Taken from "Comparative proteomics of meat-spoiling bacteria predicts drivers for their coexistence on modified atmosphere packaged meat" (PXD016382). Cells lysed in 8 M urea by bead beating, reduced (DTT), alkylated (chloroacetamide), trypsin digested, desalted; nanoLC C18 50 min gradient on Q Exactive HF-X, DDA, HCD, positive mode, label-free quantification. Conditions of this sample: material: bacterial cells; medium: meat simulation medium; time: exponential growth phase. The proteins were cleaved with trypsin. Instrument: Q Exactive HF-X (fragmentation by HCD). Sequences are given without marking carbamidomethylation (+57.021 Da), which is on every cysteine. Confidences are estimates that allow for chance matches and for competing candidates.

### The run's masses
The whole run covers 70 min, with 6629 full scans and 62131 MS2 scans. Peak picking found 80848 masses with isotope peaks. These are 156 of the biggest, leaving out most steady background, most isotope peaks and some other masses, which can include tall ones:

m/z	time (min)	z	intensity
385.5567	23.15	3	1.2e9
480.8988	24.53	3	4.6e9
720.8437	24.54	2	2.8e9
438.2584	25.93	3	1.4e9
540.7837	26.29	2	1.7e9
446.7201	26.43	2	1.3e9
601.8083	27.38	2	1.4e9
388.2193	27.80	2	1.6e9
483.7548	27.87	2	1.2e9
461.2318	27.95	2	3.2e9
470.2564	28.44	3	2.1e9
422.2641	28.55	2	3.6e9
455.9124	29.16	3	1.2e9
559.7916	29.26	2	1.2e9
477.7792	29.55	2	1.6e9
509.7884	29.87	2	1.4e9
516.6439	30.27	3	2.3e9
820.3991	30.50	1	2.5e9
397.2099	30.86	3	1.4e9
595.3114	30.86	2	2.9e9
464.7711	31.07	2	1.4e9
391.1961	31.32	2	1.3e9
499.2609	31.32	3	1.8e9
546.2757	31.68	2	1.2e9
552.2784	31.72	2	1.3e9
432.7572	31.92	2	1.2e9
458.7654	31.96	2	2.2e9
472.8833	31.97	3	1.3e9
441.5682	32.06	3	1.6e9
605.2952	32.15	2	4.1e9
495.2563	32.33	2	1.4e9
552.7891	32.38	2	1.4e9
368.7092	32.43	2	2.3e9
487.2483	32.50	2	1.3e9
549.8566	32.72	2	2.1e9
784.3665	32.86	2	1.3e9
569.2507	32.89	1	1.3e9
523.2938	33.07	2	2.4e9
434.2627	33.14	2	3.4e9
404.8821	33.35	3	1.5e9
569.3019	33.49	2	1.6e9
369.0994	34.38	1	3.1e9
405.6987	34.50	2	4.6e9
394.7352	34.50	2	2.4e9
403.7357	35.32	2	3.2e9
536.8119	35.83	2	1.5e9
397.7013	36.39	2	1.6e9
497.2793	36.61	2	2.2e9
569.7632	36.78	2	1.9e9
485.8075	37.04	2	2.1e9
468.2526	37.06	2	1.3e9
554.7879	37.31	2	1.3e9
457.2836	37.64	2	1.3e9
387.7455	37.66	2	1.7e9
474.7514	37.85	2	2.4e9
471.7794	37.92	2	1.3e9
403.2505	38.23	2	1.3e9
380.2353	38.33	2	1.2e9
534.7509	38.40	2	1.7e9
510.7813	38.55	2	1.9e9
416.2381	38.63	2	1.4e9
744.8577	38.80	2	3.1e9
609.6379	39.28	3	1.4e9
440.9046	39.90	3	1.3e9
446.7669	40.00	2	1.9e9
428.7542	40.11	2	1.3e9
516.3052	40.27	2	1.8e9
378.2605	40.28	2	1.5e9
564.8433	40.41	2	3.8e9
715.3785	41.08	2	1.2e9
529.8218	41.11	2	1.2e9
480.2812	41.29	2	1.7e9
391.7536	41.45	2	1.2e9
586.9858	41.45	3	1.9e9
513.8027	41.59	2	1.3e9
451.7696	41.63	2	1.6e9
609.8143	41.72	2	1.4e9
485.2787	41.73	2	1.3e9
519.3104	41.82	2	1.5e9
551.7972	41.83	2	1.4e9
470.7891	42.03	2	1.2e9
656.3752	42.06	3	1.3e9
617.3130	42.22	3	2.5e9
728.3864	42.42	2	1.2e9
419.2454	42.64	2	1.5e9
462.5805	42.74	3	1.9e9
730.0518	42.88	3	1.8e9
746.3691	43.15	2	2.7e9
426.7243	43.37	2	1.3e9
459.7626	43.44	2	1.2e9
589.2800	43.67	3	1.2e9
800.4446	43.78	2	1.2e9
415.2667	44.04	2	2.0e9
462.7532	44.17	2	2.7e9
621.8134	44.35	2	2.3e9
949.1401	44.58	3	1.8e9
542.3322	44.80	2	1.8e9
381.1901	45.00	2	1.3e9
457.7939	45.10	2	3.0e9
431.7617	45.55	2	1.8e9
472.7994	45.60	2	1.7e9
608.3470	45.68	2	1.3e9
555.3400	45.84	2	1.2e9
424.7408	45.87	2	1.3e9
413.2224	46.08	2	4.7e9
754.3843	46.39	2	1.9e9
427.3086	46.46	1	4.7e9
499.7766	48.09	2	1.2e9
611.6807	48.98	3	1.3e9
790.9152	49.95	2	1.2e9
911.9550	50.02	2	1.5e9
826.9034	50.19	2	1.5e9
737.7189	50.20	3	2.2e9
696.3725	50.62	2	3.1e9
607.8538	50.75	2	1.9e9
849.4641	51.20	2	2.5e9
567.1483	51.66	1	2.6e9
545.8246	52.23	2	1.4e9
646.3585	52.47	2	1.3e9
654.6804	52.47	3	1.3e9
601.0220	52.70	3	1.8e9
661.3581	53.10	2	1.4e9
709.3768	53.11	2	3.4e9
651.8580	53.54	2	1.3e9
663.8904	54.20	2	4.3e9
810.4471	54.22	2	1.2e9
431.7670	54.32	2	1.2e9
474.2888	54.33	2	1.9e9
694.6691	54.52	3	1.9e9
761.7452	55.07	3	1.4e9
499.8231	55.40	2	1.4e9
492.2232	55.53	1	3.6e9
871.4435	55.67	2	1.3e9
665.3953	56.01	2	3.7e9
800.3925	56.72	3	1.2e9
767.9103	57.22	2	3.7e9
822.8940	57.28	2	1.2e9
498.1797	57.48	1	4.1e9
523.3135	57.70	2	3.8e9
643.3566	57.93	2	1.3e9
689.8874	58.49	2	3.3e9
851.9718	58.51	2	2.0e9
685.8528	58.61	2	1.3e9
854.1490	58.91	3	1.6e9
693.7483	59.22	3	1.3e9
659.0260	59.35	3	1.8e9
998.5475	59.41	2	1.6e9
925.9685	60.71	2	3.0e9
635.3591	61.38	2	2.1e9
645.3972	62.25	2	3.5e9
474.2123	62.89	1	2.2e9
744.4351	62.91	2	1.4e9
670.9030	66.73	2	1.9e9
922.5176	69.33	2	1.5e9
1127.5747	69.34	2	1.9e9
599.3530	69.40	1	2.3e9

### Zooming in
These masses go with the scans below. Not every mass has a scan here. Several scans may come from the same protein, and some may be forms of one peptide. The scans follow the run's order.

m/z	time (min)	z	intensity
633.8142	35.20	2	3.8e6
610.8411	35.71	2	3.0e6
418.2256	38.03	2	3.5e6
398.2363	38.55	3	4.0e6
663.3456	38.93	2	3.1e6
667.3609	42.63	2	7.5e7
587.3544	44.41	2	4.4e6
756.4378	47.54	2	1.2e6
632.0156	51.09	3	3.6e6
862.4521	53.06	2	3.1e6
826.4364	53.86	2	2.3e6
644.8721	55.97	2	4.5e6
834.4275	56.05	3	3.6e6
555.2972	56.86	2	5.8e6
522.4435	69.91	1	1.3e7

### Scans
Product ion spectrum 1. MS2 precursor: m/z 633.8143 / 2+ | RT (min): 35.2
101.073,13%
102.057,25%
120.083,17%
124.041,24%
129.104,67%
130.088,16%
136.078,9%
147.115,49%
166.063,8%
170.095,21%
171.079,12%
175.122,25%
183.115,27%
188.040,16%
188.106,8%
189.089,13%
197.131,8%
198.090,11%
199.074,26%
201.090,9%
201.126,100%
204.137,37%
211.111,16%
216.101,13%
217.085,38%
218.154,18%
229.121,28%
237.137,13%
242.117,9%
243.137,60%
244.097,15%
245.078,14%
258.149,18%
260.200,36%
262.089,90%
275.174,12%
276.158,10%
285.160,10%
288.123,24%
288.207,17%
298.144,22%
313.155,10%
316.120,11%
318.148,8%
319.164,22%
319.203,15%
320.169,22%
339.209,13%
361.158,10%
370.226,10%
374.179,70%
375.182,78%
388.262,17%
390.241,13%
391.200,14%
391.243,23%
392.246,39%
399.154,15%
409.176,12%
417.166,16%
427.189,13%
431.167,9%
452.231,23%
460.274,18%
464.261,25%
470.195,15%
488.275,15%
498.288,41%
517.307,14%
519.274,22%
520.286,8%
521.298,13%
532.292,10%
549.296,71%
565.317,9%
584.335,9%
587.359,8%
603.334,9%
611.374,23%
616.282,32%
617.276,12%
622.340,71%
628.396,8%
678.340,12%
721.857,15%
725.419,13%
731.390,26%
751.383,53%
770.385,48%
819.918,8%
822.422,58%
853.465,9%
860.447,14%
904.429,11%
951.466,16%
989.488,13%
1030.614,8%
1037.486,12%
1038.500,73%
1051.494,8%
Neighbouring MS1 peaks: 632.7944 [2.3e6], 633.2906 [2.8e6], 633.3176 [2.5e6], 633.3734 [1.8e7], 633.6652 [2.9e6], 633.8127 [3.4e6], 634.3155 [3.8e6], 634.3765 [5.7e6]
Assignments: a1 102.057, imm. Y 136.078, y1 175.122, a2 201.126, b2-18 211.111, b2 229.121, int GIN 285.160, int SEA 288.123, b3-18 298.144, int INY 391.200, int SEAE 417.166, b4-18 427.189, y3 452.231, y4 565.317, y5 622.340, y6 751.383, y7 822.422, y8 951.466, y9 1038.500
Rank 1: EVSEAEGINYR (prob. 90%)
From: Allantoate deiminase (allC, A0AAW9JR08)

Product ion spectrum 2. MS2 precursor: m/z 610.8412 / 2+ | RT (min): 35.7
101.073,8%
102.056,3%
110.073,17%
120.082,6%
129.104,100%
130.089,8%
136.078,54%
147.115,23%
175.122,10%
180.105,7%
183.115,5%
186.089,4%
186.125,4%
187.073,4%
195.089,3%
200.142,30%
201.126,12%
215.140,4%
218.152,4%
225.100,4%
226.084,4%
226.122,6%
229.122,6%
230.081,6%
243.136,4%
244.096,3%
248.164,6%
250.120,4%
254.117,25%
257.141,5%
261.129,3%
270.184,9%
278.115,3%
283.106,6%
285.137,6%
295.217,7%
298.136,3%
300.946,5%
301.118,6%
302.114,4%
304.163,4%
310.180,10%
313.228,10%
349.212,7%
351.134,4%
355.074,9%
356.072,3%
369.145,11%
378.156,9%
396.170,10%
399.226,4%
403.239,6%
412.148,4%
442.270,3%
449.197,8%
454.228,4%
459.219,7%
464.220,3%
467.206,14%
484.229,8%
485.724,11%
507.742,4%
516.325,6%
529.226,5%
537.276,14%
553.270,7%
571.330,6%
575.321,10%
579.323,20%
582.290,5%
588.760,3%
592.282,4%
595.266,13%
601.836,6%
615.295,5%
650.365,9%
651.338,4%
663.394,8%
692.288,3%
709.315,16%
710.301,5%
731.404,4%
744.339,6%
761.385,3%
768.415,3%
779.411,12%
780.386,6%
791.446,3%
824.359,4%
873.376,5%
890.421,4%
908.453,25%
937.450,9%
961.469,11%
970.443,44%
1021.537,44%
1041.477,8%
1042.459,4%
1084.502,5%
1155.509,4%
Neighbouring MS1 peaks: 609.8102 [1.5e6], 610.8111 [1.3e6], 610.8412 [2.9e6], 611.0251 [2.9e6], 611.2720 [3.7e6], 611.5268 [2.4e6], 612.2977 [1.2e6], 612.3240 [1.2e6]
Assignments: imm. E 102.056, y1-18 129.104, y1-17 130.089, y1 147.115, b2-17 183.115, b2 200.142, y2 248.164, b3-18 295.217, b3 313.228, y3 349.212, b4 442.270, y5 537.276, y10^2+ 575.321, prec-18^2+ 601.836, y6 650.365, y7 779.411, y8 908.453, y9 1021.537
Rank 1: AKLEEIGMTTK (prob. 99%)
From: Allantoate deiminase (allC, A0AAW9JR08)

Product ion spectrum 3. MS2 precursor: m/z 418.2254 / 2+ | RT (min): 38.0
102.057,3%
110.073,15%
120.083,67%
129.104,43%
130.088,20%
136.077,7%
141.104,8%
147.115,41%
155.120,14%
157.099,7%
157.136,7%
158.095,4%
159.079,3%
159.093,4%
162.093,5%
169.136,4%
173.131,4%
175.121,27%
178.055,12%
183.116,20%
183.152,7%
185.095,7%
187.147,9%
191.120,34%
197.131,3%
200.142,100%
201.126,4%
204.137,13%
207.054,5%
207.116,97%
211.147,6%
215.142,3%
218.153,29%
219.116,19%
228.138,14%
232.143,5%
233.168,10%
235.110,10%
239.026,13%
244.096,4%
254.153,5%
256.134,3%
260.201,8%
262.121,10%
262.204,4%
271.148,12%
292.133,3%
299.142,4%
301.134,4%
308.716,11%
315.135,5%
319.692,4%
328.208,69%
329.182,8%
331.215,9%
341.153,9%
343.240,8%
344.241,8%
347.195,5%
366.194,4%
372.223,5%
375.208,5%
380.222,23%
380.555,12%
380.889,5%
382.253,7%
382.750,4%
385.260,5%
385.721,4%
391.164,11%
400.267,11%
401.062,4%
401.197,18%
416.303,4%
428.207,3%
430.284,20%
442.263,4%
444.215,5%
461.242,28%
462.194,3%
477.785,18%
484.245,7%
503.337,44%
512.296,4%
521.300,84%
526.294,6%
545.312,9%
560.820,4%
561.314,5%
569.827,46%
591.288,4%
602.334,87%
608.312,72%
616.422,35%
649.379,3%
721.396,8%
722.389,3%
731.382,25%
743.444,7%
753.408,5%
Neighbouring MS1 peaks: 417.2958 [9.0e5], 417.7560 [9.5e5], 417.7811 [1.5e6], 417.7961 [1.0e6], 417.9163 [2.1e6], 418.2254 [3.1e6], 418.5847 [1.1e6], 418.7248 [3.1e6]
Assignments: imm. E 102.057, imm. F 120.083, y1-18 129.104, y1-17 130.088, y1 147.115, a2 200.142, y2-17 201.126, y2 218.153, b2 228.138, int NEA 315.135, y3 347.195, b3 375.208, int FNE 391.164, y4-17 444.215, y4 461.242, y5-17 591.288, y5 608.312, y6 721.396
Rank 1: NLFNEAK (prob. 99%)
From: Allantoate deiminase (allC, A0AAW9JR08)
Probably co-isolated: SFGDVVGR, 2+, precursor 418.72. Ions: y1 175.121, y2 232.143, b2 235.110, b3 292.133, y3 331.215, y4 430.284, y5 545.312, y6 602.334

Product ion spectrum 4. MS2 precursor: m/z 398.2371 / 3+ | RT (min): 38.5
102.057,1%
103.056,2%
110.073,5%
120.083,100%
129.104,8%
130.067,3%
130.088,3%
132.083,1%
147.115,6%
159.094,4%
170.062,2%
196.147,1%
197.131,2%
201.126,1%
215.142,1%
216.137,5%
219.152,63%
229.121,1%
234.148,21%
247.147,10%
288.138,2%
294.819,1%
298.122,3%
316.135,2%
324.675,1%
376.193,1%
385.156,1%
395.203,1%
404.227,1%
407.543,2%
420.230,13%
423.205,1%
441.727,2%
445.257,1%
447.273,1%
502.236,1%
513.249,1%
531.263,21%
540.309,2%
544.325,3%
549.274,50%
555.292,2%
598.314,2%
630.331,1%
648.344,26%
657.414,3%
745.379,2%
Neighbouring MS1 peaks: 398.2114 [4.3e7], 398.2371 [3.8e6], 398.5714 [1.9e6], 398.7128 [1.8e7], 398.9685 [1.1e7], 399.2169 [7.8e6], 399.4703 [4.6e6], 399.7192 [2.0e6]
Assignments: imm. H 110.073, y4 445.257, y8^2+ 447.273, y10^2+ 540.309, y5 544.325, y6 657.414
Rank 1: IADVHIVGNVR (prob. 85%)
From: Transcriptional regulatory protein (RAK27_14210, A0AAW9K4Z9)

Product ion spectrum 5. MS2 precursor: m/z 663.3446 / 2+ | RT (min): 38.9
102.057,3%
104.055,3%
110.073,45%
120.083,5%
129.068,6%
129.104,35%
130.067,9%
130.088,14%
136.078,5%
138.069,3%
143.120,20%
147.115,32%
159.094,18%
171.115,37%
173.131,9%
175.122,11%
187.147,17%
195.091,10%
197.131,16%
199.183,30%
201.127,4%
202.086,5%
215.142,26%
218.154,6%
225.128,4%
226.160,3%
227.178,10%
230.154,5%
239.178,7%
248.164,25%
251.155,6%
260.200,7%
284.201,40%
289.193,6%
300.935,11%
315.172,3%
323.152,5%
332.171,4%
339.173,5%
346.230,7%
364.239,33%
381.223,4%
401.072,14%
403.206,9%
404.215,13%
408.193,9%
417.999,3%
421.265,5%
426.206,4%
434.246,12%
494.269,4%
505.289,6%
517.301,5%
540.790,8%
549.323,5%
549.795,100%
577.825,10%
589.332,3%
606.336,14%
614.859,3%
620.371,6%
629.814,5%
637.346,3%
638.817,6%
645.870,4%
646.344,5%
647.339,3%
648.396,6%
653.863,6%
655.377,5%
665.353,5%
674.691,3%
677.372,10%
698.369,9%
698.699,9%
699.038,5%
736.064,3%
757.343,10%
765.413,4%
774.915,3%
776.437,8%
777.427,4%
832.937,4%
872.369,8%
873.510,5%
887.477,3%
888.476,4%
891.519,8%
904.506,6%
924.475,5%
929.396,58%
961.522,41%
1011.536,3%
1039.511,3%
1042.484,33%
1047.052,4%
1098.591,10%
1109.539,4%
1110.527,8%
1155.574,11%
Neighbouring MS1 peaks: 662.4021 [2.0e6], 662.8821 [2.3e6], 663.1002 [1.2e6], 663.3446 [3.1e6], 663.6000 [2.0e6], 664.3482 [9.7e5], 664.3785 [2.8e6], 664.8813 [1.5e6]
Assignments: y1-18 129.104, y1-17 130.088, imm. Y 136.078, a2 143.120, y1 147.115, b2 171.115, y2-17 201.127, y2 218.154, b3 284.201, y3 381.223, y7 757.343, y8 872.369, y9 929.396, y10 1042.484, y11 1155.574
Rank 1: AVIIGDSSSDYAK (prob. 99%)
From: ABC transporter substrate-binding protein (RAK27_01035, A0AAW9K1H5)
Probably co-isolated: LLHGQVATAWTK, 2+, precursor 662.88. Ions: b2 227.178, y2 248.164, b3 364.239, y3 434.246, b5 549.323, y5 606.336, b6 648.396, y6 677.372, y7 776.437, b9 891.519, y8 904.506, y9 961.522, y10 1098.591

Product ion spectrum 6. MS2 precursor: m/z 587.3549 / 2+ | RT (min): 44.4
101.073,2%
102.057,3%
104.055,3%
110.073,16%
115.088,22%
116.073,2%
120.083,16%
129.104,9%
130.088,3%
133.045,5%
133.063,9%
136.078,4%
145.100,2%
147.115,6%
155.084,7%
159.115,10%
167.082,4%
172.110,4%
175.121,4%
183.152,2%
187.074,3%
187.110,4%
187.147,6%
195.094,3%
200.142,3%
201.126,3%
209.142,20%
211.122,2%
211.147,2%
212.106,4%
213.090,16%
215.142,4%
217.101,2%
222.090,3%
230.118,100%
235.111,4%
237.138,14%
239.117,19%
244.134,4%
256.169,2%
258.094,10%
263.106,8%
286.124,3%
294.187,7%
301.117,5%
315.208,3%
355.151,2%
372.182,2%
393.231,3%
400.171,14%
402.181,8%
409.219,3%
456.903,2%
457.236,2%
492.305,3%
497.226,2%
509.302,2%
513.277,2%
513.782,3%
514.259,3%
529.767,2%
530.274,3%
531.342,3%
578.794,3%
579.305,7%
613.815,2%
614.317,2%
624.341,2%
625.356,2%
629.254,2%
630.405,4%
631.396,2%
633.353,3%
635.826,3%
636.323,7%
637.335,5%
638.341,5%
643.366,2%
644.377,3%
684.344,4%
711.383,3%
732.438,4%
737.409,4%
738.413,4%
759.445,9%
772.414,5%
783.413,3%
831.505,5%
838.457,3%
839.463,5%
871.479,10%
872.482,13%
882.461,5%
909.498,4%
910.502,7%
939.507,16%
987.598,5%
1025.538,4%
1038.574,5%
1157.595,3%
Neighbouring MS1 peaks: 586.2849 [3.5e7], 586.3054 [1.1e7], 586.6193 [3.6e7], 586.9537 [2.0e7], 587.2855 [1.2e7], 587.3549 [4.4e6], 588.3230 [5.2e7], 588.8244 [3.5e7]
Assignments: imm. Q 101.073, y1-18 129.104, y1-17 130.088, y1 147.115, a2 159.115, b2 187.110, b3 244.134, y7 732.438, y8 831.505, y10 987.598
Rank 1: SVGVVTSIVGQK (prob. 65%)
From: Allantoate deiminase (allC, A0AAW9JR08), if the peptide is right

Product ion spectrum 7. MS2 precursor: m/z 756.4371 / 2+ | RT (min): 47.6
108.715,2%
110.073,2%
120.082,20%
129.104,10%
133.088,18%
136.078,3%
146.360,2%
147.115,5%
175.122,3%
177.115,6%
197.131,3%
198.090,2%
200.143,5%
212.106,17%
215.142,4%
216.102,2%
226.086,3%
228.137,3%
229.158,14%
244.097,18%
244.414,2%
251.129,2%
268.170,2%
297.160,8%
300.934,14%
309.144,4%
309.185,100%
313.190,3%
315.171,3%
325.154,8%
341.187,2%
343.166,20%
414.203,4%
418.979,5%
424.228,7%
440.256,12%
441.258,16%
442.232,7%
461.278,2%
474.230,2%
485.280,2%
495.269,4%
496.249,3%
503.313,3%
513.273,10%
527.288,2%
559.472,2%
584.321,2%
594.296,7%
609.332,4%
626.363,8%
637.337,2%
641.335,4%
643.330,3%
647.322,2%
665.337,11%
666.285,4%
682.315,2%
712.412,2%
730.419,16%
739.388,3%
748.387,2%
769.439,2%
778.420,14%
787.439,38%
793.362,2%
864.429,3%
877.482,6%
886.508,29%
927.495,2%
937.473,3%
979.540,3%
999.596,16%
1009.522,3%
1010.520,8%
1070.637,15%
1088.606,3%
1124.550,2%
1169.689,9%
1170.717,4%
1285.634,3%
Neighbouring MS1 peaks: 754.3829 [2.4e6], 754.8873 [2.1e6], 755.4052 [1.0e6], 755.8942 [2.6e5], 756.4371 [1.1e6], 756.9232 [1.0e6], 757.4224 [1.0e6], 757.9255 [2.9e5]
Assignments: y1-18 129.104, y1 147.115, a2 216.102, b2-18 226.086, int GAV 228.137, y2-17 229.158, b2 244.097, int NVV 313.190, a3 315.171, b3-18 325.154, b3 343.166, int PATSG 414.203, b4-18 424.228, b4 442.232, y5 461.278, a5 485.280, b5-18 495.269, b5-17 496.249, b5 513.273, b6-17 609.332, b6 626.363, y8-18 712.412, y8 730.419, y9-18 769.439, y9 787.439, y10 886.508, y11 999.596, y12 1070.637, y13 1169.689
Rank 1: ENVVAIVGPATSGAVK (prob. 99%)
From: ABC transporter substrate-binding protein (RAK27_01035, A0AAW9K1H5)

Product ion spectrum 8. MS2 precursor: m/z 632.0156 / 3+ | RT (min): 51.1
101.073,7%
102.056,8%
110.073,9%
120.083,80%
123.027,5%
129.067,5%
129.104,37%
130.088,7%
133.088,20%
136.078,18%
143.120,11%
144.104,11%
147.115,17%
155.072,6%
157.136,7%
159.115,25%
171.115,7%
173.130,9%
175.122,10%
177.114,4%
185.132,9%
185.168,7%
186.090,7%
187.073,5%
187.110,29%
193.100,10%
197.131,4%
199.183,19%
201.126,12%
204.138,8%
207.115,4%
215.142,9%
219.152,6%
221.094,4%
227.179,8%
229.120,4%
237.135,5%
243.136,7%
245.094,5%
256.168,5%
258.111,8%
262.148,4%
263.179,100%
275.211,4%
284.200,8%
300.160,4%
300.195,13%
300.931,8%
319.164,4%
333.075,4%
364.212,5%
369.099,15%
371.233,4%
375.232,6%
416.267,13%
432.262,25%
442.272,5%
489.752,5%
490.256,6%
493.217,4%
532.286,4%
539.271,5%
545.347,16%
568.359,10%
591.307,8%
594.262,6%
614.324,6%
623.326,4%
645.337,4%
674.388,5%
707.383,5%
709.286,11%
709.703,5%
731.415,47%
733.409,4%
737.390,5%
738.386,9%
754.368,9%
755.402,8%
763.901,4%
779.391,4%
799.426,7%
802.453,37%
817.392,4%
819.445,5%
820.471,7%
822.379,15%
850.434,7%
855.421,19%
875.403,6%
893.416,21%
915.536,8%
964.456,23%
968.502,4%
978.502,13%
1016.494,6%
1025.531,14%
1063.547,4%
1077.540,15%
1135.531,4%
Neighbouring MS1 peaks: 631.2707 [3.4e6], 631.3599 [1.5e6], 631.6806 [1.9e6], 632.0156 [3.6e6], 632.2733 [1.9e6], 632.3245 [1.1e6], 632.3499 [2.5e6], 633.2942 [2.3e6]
Assignments: imm. Q 101.073, imm. E 102.056, imm. F 120.083, y1 175.122, int AGE 258.111, y2 262.148, int IGL 284.200, int GEI 300.160, int IGLS 371.233, y3 375.232, y4 432.262, b9^2+ 489.752, b9^2+ iso1 490.256, y5 545.347, y6 674.388, y7 731.415, y8 802.453, b8 850.434, y9 915.536, b9 978.502
Rank 1: IKGSFSTEQLAGEIGLSR at M+1 (prob. 99%)
From: Transcriptional regulatory protein (RAK27_14210, A0AAW9K4Z9)

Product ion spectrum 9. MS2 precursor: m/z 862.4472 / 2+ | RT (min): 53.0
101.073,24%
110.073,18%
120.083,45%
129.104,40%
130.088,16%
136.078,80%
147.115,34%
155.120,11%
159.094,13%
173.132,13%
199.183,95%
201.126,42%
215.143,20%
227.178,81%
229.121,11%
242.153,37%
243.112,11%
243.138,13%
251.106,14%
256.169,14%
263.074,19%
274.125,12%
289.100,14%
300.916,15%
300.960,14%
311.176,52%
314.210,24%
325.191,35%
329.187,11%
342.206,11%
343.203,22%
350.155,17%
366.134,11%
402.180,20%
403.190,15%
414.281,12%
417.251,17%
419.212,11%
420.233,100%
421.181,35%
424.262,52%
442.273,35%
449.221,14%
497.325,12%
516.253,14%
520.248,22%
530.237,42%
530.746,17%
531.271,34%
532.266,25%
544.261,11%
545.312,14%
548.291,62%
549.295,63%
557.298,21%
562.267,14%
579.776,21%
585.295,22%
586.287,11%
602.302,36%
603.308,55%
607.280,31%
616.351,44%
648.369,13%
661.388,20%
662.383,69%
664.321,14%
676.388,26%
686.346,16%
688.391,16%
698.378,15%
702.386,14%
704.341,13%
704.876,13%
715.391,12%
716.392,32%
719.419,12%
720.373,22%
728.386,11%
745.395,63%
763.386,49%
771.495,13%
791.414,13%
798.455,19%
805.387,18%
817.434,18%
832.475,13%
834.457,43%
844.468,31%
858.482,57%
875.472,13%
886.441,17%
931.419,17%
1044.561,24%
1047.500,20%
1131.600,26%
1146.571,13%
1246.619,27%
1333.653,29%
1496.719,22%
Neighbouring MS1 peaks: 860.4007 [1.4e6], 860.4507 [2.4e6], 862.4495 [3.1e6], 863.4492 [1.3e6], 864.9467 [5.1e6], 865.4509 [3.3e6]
Assignments: imm. Q 101.073, y1-18 129.104, y1-17 130.088, imm. Y 136.078, y1 147.115, imm. W 159.094, a2 199.183, b2 227.178, int YSD 366.134, y4 417.251, int SWLE 516.253, y5 545.312, y10-18^2+ 557.298, y6 616.351, y7 745.395, y8 858.482, y9 1044.561, y10 1131.600, y11 1246.619, y12 1333.653, y13 1496.719
Rank 1: LLYSDSWLEAQNGVK at M+1 (prob. 99%)
From: Allantoate deiminase (allC, A0AAW9JR08)

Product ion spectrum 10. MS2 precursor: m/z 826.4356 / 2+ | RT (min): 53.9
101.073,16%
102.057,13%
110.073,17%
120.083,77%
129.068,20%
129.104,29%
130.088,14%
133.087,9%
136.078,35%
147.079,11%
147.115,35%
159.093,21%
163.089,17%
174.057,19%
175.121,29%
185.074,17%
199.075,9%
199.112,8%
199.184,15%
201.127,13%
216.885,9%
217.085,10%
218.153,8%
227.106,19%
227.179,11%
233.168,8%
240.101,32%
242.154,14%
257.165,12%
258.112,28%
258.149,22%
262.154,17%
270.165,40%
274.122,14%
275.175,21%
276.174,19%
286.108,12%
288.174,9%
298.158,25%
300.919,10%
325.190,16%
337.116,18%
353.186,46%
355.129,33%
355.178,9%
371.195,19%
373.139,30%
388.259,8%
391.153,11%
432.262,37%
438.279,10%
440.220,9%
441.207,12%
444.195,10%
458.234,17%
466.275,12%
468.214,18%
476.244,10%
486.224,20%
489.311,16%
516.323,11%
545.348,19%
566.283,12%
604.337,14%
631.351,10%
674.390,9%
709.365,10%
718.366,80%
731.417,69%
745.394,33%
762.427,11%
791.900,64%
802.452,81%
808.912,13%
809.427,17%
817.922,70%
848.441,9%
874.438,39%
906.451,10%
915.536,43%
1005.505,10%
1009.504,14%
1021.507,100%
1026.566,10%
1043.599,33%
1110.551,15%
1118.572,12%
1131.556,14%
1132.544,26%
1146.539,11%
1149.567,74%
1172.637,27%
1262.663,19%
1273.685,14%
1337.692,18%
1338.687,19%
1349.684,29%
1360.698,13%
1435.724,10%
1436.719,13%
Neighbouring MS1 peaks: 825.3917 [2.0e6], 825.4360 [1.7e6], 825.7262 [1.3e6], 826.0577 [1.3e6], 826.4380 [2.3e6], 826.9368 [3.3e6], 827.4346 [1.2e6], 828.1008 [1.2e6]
Assignments: imm. Q 101.073, imm. E 102.057, imm. F 120.083, y1 175.121, int AGE-18 240.101, int LAG 242.154, int AGE 258.112, int GLS 258.149, y2 262.154, b3-18 274.122, int EQL-18 353.186, int EQL 371.195, y4 432.262, y5 545.348, y6 674.390, y7 731.417, y14-18^2+ 745.394, y8 802.452, prec-17^2+ 817.922, y9 915.536, y10-17 1026.566, y10 1043.599, y11 1172.637, y12 1273.685
Rank 1: GSFSTEQLAGEIGLSR (prob. 90%)
From: Transcriptional regulatory protein (RAK27_14210, A0AAW9K4Z9)
Probably co-isolated: ESSSIQFENDDLLR, 2+, precursor 826.90. Ions: b2 217.085, b4 391.153, y4 516.323, y5 631.351, y7 874.438, y8 1021.507, y9 1149.567, y11 1349.684, y12 1436.719

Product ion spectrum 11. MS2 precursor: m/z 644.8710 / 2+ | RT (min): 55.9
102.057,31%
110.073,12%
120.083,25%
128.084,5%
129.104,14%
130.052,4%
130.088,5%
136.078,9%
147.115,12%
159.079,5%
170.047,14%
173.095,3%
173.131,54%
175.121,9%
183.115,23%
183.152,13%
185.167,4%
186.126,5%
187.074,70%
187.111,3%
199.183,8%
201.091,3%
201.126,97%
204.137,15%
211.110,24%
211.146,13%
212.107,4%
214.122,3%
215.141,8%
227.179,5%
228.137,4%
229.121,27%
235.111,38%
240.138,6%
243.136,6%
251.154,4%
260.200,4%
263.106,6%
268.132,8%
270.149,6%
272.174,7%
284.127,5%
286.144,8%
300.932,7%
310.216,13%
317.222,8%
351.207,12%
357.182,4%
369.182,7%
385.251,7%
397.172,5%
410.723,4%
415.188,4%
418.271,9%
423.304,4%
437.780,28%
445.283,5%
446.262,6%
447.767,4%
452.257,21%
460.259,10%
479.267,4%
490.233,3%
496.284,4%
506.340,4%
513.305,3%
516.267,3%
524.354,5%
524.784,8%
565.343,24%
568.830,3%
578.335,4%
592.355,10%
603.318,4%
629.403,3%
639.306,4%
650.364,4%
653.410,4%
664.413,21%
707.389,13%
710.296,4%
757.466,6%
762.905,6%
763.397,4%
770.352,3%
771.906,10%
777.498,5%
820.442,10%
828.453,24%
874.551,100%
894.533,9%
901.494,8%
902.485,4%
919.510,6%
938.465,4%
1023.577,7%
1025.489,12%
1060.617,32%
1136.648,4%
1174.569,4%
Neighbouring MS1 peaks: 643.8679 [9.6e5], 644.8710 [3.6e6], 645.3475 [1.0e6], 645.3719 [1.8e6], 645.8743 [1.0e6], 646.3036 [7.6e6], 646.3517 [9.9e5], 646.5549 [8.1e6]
Assignments: a1 102.057, imm. F 120.083, y1-18 129.104, y1-17 130.088, y1 147.115, int GE-28 159.079, int PL-28 183.152, y2-18 186.126, int GE 187.074, y2-17 187.111, a2 201.126, y2 204.137, b2-18 211.110, int PL 211.146, int LT 215.141, b2 229.121, b3-18 268.132, int GEP 284.127, b3 286.144, int PLV 310.216, y3 351.207, b4 415.188, int PLVL 423.304, y8^2+ 437.780, y4 452.257, int PLVLT 524.354, y5 565.343, y6 664.413, y7 777.498, y8 874.551, y10 1060.617
Rank 1: EVGEPLVLTFGK (prob. 99%)
From: Allantoate deiminase (allC, A0AAW9JR08)

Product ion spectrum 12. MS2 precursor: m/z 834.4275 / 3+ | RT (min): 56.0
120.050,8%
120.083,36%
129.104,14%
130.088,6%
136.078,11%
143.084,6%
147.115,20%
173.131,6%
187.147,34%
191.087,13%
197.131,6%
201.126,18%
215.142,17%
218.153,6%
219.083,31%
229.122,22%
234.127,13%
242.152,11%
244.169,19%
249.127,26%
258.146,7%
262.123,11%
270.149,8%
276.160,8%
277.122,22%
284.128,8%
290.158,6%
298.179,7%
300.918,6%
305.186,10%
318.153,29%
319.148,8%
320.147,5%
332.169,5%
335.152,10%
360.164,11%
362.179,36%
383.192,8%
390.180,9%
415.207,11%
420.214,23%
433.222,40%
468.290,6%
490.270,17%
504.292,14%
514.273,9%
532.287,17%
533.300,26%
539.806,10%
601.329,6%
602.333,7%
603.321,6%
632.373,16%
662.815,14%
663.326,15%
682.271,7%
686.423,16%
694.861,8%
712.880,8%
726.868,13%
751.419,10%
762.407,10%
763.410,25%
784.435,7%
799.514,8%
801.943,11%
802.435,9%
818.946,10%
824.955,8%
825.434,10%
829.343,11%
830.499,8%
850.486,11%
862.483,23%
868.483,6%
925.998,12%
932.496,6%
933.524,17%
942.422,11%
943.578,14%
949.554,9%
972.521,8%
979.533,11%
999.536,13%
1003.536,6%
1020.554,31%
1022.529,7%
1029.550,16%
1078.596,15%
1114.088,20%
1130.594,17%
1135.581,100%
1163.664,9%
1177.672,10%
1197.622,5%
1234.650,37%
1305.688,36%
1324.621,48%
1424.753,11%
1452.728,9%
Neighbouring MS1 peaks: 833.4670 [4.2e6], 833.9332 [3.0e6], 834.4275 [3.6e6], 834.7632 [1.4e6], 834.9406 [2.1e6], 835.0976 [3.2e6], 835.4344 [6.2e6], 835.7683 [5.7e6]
Assignments: imm. F 120.083, a2 201.126, b2 229.122, a3 298.179, y2 335.152, b9^2+ 490.270, b10^2+ 539.806, y11^2+ 662.815, y5 682.271, y6 829.343, y7 942.422, b9 979.533, b10 1078.596, b11 1177.672, y11 1324.621
Rank 1: VEPKPNTVNVVPGEVLFTMDCR (prob. 90%)
From: Allantoate deiminase (allC, A0AAW9JR08)

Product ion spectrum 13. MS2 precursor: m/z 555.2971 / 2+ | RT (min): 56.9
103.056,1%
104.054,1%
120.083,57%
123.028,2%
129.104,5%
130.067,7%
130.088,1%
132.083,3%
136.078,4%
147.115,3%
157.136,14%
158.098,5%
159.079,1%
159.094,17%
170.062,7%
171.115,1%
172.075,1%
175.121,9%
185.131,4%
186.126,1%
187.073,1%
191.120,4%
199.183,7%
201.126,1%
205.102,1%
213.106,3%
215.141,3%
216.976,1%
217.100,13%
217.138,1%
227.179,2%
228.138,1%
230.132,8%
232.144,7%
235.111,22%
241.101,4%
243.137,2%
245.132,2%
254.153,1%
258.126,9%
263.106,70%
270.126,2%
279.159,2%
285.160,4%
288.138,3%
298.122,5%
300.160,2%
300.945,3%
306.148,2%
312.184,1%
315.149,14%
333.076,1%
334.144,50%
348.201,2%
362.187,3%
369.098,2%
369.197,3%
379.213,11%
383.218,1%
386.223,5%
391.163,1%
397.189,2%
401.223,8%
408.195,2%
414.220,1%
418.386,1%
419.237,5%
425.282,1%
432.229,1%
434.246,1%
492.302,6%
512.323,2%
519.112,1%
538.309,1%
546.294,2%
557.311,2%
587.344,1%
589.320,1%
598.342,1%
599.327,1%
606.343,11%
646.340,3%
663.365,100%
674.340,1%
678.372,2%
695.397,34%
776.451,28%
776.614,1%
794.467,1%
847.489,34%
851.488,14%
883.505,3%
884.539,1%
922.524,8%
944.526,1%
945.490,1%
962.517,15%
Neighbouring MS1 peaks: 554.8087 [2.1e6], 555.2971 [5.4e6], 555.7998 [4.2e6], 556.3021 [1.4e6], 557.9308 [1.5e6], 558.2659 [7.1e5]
Assignments: imm. F 120.083, int AI-28 157.136, int DA-28 159.079, int IG 171.115, int GN 172.075, y1 175.121, int AI 185.131, int DA 187.073, int FG 205.102, int NL 228.138, y2 232.144, a2 235.111, b2 263.106, int IGN 285.160, int DAI 300.160, a3 306.148, b3 334.144, y3-17 362.187, y3 379.213, int GNLF 432.229, y4 492.302, prec-18^2+ 546.294, y5-17 589.320, y5 606.343, y6-17 646.340, y6 663.365, y7 776.451, y8 847.489, y9-17 945.490, y9 962.517
Rank 1: FDAIGNLFGR (prob. 99%)
From: Allantoate deiminase (allC, A0AAW9JR08)
Probably co-isolated: WAGVPFYIR, 2+, precursor 554.81. Ions: b2 258.126, b3 315.149, b4 414.220, y4 598.342, y5 695.397, y6 794.467, y7 851.488, y8 922.524

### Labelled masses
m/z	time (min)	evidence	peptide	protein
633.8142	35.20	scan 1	EVSEAEGINYR	allC
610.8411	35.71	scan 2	AKLEEIGMTTK	allC
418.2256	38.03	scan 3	NLFNEAK	allC
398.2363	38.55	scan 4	IADVHIVGNVR	Transcriptional regulatory protein (A0AAW9K4Z9)
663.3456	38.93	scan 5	AVIIGDSSSDYAK	ABC transporter substrate-binding protein (A0AAW9K1H5)
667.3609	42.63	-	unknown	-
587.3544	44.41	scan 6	SVGVVTSIVGQK (uncertain)	allC, if the peptide is right
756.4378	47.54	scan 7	ENVVAIVGPATSGAVK	ABC transporter substrate-binding protein (A0AAW9K1H5)
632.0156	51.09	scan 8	IKGSFSTEQLAGEIGLSR at M+1	Transcriptional regulatory protein (A0AAW9K4Z9)
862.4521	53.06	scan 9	LLYSDSWLEAQNGVK at M+1	allC
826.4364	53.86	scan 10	GSFSTEQLAGEIGLSR	Transcriptional regulatory protein (A0AAW9K4Z9)
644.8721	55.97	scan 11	EVGEPLVLTFGK	allC
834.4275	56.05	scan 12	VEPKPNTVNVVPGEVLFTMDCR	allC
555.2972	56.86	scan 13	FDAIGNLFGR	allC
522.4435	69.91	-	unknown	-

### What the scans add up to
- Scans 1, 2, 3, 9, 11, 12 and 13: 7 peptides of Allantoate deiminase (allC, A0AAW9JR08). These scans cover residues 31-66, 141-147, 256-289 and 341-351 of its 412 residues. Scan 6 may belong here too.
- Scans 4, 8 and 10: 3 peptides of Transcriptional regulatory protein (RAK27_14210, A0AAW9K4Z9). These scans cover residues 24-34 and 177-194 of its 242 residues.
- Scans 5 and 7: 2 peptides of ABC transporter substrate-binding protein (RAK27_01035, A0AAW9K1H5). These scans cover residues 97-112 and 173-185 of its 381 residues.